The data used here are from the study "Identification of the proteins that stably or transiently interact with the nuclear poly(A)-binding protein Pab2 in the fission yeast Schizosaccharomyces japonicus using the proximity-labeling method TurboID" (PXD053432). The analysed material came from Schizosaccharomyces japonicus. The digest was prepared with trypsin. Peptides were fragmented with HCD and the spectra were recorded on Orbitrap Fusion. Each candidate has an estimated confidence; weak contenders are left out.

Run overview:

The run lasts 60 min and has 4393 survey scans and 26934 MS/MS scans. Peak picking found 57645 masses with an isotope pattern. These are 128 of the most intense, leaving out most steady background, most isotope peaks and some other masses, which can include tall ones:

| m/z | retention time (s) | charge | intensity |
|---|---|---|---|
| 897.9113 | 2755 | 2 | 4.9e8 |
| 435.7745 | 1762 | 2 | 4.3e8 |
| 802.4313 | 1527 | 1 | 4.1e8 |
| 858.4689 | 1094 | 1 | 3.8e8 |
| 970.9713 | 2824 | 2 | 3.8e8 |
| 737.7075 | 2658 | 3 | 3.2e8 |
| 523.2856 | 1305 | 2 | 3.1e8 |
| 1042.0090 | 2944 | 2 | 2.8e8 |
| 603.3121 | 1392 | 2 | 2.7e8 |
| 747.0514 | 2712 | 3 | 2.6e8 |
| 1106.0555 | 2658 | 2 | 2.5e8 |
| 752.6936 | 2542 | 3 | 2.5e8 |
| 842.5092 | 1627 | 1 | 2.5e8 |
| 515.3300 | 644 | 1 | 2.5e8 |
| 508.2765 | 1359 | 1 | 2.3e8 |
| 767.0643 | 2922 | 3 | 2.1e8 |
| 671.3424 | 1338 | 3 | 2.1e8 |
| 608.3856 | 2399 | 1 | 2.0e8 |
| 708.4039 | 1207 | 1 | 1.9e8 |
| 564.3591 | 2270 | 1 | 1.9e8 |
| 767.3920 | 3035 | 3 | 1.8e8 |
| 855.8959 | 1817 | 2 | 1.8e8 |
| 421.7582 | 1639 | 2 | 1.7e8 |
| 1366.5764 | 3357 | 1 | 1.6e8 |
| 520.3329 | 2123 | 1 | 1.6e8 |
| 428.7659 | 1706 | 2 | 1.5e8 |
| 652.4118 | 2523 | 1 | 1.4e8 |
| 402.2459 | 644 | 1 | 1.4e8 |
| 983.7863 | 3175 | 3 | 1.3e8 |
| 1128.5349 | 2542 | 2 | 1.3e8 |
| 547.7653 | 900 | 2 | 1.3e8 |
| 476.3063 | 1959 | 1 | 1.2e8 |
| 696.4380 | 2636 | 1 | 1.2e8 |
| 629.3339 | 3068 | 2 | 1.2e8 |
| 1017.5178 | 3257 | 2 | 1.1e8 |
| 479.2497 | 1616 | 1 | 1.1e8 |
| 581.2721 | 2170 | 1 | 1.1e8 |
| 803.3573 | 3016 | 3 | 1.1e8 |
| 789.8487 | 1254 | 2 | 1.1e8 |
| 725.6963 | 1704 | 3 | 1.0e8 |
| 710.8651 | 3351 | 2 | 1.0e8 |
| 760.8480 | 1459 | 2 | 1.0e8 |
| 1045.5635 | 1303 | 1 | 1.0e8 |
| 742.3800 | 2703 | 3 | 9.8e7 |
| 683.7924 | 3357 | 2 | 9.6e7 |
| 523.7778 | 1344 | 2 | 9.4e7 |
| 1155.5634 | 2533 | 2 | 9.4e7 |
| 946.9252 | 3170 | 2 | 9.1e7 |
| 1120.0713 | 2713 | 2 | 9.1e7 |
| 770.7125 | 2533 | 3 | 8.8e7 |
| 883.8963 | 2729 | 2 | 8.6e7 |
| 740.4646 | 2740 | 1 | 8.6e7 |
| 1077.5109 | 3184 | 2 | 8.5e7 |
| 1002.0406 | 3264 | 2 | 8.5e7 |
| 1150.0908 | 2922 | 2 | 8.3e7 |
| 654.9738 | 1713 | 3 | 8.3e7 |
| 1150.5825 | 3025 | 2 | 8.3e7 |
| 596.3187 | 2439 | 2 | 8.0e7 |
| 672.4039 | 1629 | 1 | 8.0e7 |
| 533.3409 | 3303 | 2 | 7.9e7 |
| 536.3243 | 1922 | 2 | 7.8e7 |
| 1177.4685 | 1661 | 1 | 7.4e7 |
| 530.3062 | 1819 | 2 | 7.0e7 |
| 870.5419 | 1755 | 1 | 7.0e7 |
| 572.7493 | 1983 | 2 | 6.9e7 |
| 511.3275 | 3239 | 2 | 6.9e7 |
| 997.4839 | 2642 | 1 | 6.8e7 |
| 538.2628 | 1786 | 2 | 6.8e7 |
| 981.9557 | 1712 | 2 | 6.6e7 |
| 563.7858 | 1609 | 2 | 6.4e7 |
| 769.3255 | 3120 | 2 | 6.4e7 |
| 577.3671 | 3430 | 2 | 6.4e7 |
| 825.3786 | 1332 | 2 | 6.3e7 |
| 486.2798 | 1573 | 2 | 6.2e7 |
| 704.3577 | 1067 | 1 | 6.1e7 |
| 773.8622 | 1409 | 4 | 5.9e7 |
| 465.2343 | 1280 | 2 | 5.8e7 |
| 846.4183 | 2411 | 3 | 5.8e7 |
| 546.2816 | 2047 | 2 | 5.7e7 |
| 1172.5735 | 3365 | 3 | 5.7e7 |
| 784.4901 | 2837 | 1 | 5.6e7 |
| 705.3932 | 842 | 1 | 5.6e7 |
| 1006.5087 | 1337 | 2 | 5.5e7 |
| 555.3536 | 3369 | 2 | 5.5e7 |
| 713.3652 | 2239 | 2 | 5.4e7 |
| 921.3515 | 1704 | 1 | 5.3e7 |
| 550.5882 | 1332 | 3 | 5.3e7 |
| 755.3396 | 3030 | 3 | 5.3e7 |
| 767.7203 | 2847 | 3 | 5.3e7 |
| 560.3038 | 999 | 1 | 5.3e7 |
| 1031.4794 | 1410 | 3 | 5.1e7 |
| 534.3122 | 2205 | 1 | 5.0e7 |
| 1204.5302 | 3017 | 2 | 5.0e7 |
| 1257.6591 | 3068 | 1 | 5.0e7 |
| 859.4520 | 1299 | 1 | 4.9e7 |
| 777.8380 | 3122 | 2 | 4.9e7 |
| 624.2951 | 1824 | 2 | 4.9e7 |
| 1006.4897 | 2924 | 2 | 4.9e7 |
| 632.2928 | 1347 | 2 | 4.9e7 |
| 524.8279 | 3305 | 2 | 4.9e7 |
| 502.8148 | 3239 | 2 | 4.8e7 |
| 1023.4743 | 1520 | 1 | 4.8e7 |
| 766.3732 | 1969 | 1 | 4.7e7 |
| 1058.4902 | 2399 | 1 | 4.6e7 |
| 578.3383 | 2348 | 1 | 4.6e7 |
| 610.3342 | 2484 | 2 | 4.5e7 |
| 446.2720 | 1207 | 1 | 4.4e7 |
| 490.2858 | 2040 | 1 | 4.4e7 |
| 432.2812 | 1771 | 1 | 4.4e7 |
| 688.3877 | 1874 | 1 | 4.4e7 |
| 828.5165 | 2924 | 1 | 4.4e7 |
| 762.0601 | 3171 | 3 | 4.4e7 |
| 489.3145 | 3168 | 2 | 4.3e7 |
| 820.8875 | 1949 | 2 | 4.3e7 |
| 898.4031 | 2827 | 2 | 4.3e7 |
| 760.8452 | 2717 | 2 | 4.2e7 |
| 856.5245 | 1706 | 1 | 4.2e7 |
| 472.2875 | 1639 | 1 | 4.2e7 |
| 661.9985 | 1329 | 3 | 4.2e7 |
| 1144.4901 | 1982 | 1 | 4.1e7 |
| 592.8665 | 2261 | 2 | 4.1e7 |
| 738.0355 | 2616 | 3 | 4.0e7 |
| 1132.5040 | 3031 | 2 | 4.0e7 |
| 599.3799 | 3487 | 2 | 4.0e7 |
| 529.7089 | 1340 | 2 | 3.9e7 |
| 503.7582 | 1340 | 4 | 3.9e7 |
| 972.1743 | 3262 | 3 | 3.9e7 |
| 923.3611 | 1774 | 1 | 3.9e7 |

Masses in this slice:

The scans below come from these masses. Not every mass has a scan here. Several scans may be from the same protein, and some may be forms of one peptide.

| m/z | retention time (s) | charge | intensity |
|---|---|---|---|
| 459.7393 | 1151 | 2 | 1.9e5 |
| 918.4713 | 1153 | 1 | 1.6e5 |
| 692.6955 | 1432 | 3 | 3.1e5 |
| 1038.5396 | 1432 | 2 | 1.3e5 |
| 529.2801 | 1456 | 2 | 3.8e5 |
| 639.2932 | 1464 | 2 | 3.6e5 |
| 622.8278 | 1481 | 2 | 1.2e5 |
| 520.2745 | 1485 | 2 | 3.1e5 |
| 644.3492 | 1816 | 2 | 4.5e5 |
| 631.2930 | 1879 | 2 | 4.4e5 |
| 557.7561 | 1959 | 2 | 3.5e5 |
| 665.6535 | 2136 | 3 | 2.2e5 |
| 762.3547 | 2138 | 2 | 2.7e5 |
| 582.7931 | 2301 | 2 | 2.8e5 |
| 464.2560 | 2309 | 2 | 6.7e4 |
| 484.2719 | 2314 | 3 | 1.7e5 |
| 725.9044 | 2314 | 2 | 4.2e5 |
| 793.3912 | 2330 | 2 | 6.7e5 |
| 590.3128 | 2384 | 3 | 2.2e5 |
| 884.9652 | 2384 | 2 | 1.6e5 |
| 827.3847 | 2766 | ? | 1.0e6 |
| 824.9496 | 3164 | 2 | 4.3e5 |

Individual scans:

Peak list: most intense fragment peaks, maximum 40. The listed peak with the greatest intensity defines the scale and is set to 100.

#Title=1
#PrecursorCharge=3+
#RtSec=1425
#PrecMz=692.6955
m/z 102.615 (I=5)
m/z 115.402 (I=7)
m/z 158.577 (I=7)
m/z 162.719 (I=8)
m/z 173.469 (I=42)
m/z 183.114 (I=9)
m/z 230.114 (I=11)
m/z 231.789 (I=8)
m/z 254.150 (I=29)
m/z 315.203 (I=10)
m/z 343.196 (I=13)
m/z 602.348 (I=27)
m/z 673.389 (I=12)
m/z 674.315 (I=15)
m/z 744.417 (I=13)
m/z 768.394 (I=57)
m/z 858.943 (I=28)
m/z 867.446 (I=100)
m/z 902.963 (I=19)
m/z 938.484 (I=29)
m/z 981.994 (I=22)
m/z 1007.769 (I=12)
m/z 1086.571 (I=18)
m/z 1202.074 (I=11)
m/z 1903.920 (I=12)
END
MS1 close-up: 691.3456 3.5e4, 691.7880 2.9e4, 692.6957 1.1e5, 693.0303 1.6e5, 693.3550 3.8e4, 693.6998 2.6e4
Identified fragments: 183.11: b2-H2O+ | 230.11: SAA internal | 254.15: b3-H2O+ | 315.20: a4+ | 343.20: b4+ | 602.35: y6+ | 673.39: y7+ | 744.42: y8+ | 768.39: y16++ | 858.94: y18-NH3++ | 867.45: y18++ | 902.96: y19++ | 938.48: y20++ | 981.99: y21++ | 1086.57: y12+
Interpretation: LSAAPTPHNTPSGTAAPISSAK
Confidence: fairly high, 90%
Could also be: none found
From: Nucleosome assembly protein Nap1 (nap1, B6K249)

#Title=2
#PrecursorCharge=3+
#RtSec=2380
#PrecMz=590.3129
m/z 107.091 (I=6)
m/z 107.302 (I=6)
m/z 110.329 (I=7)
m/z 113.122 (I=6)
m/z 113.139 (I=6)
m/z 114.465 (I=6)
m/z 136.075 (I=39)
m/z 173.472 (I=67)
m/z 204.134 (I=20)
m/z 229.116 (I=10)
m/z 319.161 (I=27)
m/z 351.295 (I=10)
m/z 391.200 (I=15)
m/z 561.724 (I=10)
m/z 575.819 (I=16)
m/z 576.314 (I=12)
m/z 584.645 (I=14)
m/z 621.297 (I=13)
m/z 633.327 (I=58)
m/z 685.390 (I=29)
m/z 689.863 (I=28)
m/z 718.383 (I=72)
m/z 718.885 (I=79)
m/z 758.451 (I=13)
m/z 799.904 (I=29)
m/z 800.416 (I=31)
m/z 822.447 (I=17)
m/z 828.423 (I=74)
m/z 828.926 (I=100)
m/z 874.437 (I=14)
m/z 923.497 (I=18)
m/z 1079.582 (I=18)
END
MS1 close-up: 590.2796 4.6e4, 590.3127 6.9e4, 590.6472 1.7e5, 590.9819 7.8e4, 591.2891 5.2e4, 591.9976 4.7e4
Identified fragments: 136.08: imm Y | 204.13: y2+ | 319.16: y3+ | 391.20: b4+ | 575.82: y12++ | 584.65: parent-NH3+++ | 633.33: y13++ | 685.39: y7+ | 689.86: y14++ | 718.38: y15++ | 718.89: y15++ 13C | 799.90: y16++ | 822.45: y8+ | 828.42: y17++ | 828.93: y17++ 13C | 923.50: y9+ | 1079.58: y11+
Interpretation: LGYGLDAGVTHGPLVN(deam)GK
Confidence: high, 99%
Could also be: none found
From: Succinate-semialdehyde dehydrogenase (ssd1, B6K3V2)

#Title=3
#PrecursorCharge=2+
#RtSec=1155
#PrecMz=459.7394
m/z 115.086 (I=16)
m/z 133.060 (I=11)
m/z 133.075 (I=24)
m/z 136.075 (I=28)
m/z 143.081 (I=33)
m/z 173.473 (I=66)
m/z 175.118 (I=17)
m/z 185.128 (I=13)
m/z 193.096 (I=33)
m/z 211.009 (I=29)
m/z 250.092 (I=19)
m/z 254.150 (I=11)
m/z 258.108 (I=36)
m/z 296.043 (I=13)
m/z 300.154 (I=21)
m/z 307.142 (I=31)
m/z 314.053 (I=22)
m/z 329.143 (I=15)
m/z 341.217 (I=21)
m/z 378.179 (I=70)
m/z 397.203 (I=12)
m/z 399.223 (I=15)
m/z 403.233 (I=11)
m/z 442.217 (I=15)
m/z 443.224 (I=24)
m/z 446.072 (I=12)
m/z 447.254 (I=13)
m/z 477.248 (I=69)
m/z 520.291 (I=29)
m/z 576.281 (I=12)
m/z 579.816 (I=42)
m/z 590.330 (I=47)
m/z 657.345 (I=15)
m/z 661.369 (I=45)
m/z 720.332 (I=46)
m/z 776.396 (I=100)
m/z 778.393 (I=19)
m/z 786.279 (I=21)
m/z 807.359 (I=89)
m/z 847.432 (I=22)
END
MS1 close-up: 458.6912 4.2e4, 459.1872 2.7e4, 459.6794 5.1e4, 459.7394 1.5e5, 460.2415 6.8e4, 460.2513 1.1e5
Identified fragments: 115.09: a2+ | 143.08: b2+ | 185.13: AL internal | 258.11: b3+ | 300.15: DAL internal | 307.14: y2+ | 329.14: b4+ | 378.18: y3+ | 399.22: DALV internal | 477.25: y4+ | 590.33: y5+ | 661.37: y6+ | 776.40: y7+ | 847.43: y8+
Interpretation: AADALVAC(cam)K
Confidence: high, 99%
Could also be: none found
From: Succinate-semialdehyde dehydrogenase (ssd1, B6K3V2)

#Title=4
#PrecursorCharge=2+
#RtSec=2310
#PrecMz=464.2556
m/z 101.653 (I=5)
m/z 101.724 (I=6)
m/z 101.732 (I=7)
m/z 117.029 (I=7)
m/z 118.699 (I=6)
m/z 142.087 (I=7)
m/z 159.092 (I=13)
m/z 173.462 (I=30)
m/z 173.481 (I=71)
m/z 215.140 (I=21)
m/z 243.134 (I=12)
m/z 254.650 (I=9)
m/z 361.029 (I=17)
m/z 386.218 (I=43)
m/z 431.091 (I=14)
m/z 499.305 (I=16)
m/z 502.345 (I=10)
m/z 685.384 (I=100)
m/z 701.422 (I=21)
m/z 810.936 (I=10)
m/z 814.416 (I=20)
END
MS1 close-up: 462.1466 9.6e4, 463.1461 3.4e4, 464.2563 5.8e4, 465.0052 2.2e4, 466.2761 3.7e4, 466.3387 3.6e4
Identified fragments: 159.09: imm W | 215.14: a2+ | 243.13: b2+ | 386.22: y3+ | 499.31: y4+ | 685.38: y5+ | 814.42: y6+
Interpretation: IEWLPNR
Confidence: high, 98%
Could also be: none found
From: Nucleosome assembly protein Nap1 (nap1, B6K249)

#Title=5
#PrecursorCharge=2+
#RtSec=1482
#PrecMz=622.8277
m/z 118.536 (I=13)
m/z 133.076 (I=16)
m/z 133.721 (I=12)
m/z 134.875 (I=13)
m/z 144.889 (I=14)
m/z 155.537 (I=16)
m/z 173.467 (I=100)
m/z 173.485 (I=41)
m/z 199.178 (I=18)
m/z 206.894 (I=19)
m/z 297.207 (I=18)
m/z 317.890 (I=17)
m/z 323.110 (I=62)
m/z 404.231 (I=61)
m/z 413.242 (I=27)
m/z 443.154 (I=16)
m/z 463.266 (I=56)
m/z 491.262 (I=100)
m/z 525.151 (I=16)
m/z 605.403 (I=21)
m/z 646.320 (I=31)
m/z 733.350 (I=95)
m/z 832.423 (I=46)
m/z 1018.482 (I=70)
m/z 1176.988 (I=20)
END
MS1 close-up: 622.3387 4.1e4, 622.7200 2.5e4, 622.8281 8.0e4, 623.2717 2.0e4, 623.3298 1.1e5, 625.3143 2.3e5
Identified fragments: 199.18: a2+ | 413.24: b4+ | 646.32: y6+ | 733.35: y7+ | 832.42: y8+ | 1018.48: y10+
Interpretation: LLDAVSGAQNEK
Confidence: fairly high, 90%
Could also be: none found
From: Ribosome biogenesis protein ERB1 (erb1, B6K1A5)

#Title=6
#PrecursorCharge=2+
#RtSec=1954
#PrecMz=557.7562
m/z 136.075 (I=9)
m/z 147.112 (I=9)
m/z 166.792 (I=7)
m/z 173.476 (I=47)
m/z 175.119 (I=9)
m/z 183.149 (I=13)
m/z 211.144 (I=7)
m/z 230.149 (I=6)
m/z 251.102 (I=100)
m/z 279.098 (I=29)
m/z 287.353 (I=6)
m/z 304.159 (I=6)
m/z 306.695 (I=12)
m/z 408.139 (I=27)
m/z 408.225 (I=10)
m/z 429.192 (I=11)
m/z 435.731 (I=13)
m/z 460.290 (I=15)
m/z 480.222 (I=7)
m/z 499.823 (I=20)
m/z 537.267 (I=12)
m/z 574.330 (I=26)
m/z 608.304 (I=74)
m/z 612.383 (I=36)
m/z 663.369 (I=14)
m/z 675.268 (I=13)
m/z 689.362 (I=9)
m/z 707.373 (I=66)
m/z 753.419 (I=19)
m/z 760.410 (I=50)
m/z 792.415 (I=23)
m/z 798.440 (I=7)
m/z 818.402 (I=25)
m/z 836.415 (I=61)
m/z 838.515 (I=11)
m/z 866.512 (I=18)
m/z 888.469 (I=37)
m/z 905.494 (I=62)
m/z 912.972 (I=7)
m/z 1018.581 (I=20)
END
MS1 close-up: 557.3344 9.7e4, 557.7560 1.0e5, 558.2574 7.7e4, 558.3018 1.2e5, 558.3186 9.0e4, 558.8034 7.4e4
Identified fragments: 136.08: imm Y | 147.11: y1+ | 251.10: a2+ | 279.10: b2+ | 408.14: b3+ | 408.23: y3+ | 537.27: y4+ | 608.30: y5+ | 689.36: y6-H2O+ | 707.37: y6+ | 818.40: y7-H2O+ | 836.42: y7+
Interpretation: DYEVAENFK
Confidence: high, 99%
Could also be: none found
From: Nucleosome assembly protein Nap1 (nap1, B6K249)

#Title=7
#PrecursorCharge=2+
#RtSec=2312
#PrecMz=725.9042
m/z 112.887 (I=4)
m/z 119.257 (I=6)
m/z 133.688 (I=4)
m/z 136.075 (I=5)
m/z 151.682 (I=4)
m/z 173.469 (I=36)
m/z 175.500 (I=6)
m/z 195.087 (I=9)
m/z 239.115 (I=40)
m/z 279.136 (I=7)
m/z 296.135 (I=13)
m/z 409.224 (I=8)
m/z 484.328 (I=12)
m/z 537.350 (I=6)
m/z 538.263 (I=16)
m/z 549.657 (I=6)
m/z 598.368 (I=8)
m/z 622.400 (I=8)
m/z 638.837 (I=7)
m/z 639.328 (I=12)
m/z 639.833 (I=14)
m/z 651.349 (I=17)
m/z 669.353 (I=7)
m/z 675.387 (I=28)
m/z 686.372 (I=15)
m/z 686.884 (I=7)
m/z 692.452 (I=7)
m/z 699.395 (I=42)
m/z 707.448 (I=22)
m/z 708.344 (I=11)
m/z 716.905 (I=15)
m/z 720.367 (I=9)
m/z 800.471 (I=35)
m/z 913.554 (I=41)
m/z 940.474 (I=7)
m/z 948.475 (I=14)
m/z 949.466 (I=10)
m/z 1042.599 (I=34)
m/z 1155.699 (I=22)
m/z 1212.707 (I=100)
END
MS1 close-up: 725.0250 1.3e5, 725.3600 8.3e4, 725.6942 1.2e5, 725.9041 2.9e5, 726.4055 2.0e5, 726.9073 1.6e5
Identified fragments: 239.12: b2+ | 296.14: b3+ | 409.22: b4+ | 484.33: y4+ | 538.26: b5+ | 598.37: y5+ | 651.35: b6+ | 675.39: y12++ | 716.91: parent-H2O++ | 800.47: y7+ | 913.55: y8+ | 1042.60: y9+ | 1155.70: y10+ | 1212.71: y11+
Interpretation: THGLELTTNPLVR
Confidence: high, 99%
Could also be: none found
From: Succinate-semialdehyde dehydrogenase (ssd1, B6K3V2)

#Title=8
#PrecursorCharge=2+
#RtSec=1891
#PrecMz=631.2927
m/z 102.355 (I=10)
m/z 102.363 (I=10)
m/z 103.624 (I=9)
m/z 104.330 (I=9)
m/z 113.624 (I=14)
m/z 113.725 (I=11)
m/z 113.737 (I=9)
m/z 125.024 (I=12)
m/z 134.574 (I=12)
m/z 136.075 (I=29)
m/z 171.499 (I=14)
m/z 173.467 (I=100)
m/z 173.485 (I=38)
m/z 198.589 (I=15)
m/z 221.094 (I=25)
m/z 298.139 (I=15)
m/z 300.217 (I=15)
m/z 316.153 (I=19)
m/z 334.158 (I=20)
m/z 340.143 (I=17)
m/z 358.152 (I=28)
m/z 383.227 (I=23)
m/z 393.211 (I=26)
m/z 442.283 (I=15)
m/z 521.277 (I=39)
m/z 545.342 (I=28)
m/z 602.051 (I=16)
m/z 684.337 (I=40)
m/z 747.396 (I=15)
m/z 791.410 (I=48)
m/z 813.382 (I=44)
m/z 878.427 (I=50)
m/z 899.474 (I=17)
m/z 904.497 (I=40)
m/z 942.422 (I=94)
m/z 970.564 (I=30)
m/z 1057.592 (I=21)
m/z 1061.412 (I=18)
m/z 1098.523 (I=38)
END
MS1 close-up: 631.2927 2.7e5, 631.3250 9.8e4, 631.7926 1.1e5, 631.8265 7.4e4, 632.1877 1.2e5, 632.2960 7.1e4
Identified fragments: 136.08: imm Y | 221.09: b2+ | 334.16: y5-NH3++ | 521.28: y4+ | 684.34: y5+ | 813.38: y6+ | 878.43: y7-CH4SO+ | 942.42: y7+ | 1098.52: y9+
Interpretation: YGVEEYM(ox)NIK
Confidence: high, 99%
Could also be: none found
From: Succinate-semialdehyde dehydrogenase (ssd1, B6K3V2)

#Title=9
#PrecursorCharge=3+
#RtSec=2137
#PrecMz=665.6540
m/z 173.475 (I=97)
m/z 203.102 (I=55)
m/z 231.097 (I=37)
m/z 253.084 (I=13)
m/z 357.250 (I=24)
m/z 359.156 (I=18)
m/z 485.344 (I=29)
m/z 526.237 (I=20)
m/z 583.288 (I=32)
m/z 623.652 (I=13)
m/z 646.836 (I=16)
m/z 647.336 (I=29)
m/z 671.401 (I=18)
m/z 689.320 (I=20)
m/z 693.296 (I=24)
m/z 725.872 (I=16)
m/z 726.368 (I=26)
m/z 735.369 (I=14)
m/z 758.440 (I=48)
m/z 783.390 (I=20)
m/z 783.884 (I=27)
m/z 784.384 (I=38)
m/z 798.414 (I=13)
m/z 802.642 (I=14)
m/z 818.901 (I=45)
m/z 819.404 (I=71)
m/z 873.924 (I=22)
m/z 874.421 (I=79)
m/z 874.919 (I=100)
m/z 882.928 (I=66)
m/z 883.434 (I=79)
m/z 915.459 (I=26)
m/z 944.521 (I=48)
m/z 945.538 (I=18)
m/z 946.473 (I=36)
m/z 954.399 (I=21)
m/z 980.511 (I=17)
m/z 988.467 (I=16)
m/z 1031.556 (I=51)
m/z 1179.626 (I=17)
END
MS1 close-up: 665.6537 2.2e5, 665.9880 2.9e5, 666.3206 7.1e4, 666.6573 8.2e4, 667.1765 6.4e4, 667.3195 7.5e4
Identified fragments: 203.10: a2+ | 231.10: b2+ | 357.25: y3+ | 359.16: b3+ | 485.34: y4+ | 646.84: y11++ | 671.40: y6+ | 725.87: y13++ | 726.37: y13++ 13C | 758.44: y7+ | 783.39: y14++ | 818.90: y15++ | 819.40: y15++ 13C | 873.92: y16-H2O++ | 874.42: y16-NH3++ | 874.92: y16-NH3++ 13C | 882.93: y16++ | 883.43: y16++ 13C | 944.52: y8+ | 1031.56: y9+
Interpretation: TEQADSANFSWSADKPIK
Confidence: high, 99%
Could also be: none found
From: Nucleoporin Nup61 (nup61, B6K6F2)

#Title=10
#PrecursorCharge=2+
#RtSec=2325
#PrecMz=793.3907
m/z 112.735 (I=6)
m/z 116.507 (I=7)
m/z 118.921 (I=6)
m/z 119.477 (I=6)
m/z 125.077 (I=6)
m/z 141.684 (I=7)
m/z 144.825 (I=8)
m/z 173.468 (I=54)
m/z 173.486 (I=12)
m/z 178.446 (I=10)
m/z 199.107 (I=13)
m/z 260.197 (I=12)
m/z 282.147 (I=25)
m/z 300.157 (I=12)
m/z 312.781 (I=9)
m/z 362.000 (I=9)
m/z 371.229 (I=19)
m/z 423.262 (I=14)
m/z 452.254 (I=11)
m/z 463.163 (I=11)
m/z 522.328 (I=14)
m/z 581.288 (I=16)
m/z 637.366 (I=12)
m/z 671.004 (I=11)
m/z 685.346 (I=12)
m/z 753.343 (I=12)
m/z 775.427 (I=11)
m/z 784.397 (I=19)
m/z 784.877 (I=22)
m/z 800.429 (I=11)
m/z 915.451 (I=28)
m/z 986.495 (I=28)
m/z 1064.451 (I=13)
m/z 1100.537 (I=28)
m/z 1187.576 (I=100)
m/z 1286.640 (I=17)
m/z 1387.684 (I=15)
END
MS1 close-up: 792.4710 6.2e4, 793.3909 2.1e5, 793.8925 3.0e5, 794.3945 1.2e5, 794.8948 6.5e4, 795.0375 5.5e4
Identified fragments: 199.11: b2+ | 260.20: y2+ | 282.15: b3-H2O+ | 300.16: b3+ | 423.26: y3+ | 522.33: y4+ | 637.37: y5+ | 685.35: y12-H2O++ | 784.40: parent-H2O++ | 784.88: parent-NH3++ | 800.43: y6+ | 915.45: y7+ | 986.50: y8+ | 1064.45: b10+ | 1100.54: y9+ | 1187.58: y10+ | 1286.64: y11+ | 1387.68: y12+
Interpretation: PTTVSNADYDVYLK
Confidence: high, 99%
Could also be: none found
From: Nucleoporin Nup61 (nup61, B6K6F2)

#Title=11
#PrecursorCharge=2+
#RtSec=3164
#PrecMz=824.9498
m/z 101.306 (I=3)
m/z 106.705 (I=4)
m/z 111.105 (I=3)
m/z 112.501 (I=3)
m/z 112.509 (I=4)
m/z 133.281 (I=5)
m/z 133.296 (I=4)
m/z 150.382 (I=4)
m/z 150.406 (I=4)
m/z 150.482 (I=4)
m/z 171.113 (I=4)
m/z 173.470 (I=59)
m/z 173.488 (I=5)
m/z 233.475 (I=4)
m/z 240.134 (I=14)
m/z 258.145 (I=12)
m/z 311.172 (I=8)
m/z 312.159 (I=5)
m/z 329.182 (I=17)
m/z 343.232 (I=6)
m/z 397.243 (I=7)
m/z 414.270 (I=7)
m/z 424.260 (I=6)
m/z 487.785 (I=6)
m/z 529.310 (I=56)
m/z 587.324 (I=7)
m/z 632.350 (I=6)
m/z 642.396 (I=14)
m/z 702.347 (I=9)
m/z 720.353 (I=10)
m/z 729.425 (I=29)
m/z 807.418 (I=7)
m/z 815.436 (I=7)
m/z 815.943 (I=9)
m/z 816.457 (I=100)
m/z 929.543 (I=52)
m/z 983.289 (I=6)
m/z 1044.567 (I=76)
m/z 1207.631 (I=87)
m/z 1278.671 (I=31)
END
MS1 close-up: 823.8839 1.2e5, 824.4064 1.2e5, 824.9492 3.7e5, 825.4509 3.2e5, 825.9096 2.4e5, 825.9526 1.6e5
Identified fragments: 171.11: b2+ | 240.13: b3-H2O+ | 258.15: b3+ | 329.18: GSLA internal | 424.26: b5-H2O+ | 529.31: y5+ | 587.32: b6-H2O+ | 642.40: y6+ | 702.35: b7-H2O+ | 720.35: b7+ | 729.43: y7+ | 815.44: b8-H2O+ | 815.94: parent-H2O++ | 816.46: y8+ | 929.54: y9+ | 1044.57: y10+ | 1207.63: y11+ | 1278.67: y12+
Interpretation: LGSLAYDISSLPASVR
Confidence: high, 99%
Could also be: none found
From: Nucleosome assembly protein Nap1 (nap1, B6K249)

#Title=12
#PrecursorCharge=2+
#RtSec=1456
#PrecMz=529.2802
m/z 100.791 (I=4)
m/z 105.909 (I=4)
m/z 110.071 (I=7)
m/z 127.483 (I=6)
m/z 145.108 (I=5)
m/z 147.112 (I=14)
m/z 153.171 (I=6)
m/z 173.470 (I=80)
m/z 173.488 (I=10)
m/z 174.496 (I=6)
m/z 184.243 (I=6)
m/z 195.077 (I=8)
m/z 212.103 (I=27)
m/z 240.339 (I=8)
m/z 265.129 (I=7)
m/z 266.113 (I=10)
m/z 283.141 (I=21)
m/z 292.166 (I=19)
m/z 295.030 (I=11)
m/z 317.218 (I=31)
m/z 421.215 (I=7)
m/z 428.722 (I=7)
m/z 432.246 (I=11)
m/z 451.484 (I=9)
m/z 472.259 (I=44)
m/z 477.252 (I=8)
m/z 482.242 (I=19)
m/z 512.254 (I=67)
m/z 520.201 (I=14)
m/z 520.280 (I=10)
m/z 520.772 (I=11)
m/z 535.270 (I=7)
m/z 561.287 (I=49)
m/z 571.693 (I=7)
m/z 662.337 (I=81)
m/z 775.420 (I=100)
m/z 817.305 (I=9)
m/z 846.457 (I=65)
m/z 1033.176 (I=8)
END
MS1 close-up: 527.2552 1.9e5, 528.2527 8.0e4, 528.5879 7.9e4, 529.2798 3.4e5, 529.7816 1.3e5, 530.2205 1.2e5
Identified fragments: none made
Interpretation: none found

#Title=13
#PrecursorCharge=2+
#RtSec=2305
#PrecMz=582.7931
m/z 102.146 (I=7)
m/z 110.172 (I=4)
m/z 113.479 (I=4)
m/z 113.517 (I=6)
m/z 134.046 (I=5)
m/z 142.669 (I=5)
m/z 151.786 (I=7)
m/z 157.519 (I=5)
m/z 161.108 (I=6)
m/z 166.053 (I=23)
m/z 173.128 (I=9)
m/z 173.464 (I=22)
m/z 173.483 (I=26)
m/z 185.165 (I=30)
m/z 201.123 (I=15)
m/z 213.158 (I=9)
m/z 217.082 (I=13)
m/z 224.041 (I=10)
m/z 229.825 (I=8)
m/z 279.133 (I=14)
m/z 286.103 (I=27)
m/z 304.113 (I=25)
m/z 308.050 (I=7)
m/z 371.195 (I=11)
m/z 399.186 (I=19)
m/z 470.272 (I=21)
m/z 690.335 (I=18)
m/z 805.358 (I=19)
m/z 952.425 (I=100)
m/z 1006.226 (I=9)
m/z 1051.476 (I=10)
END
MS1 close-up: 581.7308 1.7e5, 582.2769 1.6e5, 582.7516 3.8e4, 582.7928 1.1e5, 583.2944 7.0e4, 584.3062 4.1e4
Identified fragments: 185.17: a2+ | 213.16: b2+ | 690.34: y6+ | 805.36: y7+ | 952.43: y8+ | 1051.48: y9+
Interpretation: IVFDDADLEK
Confidence: fairly high, 85%
Could also be: none found
From: Succinate-semialdehyde dehydrogenase (ssd1, B6K3V2)

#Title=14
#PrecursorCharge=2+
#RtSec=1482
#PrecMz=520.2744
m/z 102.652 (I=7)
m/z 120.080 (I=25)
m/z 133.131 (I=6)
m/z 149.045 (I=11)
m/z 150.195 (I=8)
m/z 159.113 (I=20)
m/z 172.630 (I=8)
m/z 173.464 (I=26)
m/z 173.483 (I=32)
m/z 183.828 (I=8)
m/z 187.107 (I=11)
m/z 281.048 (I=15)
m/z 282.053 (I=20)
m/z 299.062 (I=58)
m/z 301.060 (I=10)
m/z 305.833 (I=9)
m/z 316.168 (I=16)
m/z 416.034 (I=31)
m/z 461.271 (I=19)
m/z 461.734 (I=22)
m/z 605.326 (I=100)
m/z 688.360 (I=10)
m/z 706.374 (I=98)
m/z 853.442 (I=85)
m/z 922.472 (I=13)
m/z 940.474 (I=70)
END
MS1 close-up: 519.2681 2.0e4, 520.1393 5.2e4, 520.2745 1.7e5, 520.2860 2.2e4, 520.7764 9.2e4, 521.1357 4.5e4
Identified fragments: 120.08: imm F | 159.11: a2+ | 187.11: b2+ | 316.17: b3-H2O+ | 461.27: y5+ | 461.73: y10-H2O++ | 605.33: y7+ | 688.36: y8-H2O+ | 706.37: y8+ | 853.44: y9+ | 922.47: y10-H2O+ | 940.47: y10+
Interpretation: VSFTGSTGVGK
Confidence: high, 99%
Could also be: none found
From: Succinate-semialdehyde dehydrogenase (ssd1, B6K3V2)

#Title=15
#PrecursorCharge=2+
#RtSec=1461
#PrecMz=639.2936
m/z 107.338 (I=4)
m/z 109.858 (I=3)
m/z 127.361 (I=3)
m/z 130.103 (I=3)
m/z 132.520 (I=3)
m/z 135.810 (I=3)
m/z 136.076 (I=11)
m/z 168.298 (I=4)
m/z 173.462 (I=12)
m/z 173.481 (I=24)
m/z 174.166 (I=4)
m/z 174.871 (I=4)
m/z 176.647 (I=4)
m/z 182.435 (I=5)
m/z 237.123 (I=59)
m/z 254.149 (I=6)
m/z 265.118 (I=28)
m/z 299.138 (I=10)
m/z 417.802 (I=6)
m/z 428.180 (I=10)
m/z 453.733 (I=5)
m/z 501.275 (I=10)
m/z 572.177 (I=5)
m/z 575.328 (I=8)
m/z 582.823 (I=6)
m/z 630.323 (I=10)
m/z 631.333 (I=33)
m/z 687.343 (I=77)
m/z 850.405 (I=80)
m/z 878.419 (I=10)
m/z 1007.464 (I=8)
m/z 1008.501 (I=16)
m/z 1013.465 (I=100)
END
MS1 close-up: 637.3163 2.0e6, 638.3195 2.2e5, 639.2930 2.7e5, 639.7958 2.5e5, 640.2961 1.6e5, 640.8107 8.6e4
Identified fragments: 136.08: imm Y | 237.12: a2+ | 265.12: b2+ | 428.18: b3+ | 501.28: y4+ | 630.32: y5+ | 687.34: y6+ | 850.41: y7+ | 1013.47: y8+
Interpretation: TYYYGEQPTR
Confidence: high, 99%
Could also be: none found
From: Nucleosome assembly protein Nap1 (nap1, B6K249)

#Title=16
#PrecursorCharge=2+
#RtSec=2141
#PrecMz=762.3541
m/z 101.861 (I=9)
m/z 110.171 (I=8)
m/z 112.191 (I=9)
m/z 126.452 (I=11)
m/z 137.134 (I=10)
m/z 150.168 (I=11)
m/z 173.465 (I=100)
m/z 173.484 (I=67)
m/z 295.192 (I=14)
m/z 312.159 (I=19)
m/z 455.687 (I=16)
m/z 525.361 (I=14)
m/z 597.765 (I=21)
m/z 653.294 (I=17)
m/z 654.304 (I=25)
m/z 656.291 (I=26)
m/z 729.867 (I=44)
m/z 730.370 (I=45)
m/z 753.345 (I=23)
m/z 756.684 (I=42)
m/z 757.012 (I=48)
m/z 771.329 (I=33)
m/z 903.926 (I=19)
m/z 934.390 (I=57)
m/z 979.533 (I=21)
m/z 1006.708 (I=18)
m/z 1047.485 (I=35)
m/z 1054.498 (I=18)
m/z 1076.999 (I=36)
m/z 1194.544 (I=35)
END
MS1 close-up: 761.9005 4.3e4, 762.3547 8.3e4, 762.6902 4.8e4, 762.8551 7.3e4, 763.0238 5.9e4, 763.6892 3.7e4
Identified fragments: 312.16: b3-H2O+ | 597.77: y10++ | 654.30: y11++ | 656.29: y6+ | 753.35: parent-H2O++ | 771.33: y7+ | 934.39: y8+ | 1047.49: y9+ | 1194.54: y10+
Interpretation: ESIFLYDHAEGDK
Confidence: high, 99%
Could also be: none found
From: Nucleosome assembly protein Nap1 (nap1, B6K249)

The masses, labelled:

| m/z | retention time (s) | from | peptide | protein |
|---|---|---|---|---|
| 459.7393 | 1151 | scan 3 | AADALVAC(cam)K | ssd1 |
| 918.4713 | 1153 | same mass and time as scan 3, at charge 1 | AADALVAC(cam)K | ssd1 |
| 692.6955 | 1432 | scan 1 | LSAAPTPHNTPSGTAAPISSAK | nap1 |
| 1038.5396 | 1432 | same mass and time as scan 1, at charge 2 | LSAAPTPHNTPSGTAAPISSAK | nap1 |
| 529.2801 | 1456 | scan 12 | not assigned | - |
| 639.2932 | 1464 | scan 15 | TYYYGEQPTR | nap1 |
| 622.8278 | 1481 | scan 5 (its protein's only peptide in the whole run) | LLDAVSGAQNEK | erb1 (rests on one peptide) |
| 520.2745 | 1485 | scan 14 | VSFTGSTGVGK | ssd1 |
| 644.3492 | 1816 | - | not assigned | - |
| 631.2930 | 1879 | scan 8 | YGVEEYM(ox)NIK | ssd1 |
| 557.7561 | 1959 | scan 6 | DYEVAENFK | nap1 |
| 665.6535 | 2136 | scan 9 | TEQADSANFSWSADKPIK | nup61 |
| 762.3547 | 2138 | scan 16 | ESIFLYDHAEGDK | nap1 |
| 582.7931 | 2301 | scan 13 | IVFDDADLEK | ssd1 |
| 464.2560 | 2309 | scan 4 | IEWLPNR | nap1 |
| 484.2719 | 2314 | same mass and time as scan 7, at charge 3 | THGLELTTNPLVR | ssd1 |
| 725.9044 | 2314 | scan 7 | THGLELTTNPLVR | ssd1 |
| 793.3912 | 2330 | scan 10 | PTTVSNADYDVYLK | nup61 |
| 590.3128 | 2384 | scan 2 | LGYGLDAGVTHGPLVN(deam)GK | ssd1 |
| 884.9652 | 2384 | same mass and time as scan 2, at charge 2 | LGYGLDAGVTHGPLVN(deam)GK | ssd1 |
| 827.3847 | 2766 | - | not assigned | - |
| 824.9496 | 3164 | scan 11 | LGSLAYDISSLPASVR | nap1 |

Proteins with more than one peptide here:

- Scans 1, 4, 6, 11, 15 and 16: 6 peptides of Nucleosome assembly protein Nap1 (nap1, B6K249). These scans cover residues 15-36, 54-69, 212-241 and 304-312 of its 387 residues.
- Scans 2, 3, 7, 8, 13 and 14: 6 peptides of Succinate-semialdehyde dehydrogenase (ssd1, B6K3V2). These scans cover residues 306-318, 320-330, 354-372, 409-426 and 559-568 of its 575 residues.
- Scans 9 and 10: 2 peptides of Nucleoporin Nup61 (nup61, B6K6F2). These scans cover residues 83-96 and 259-276 of its 489 residues.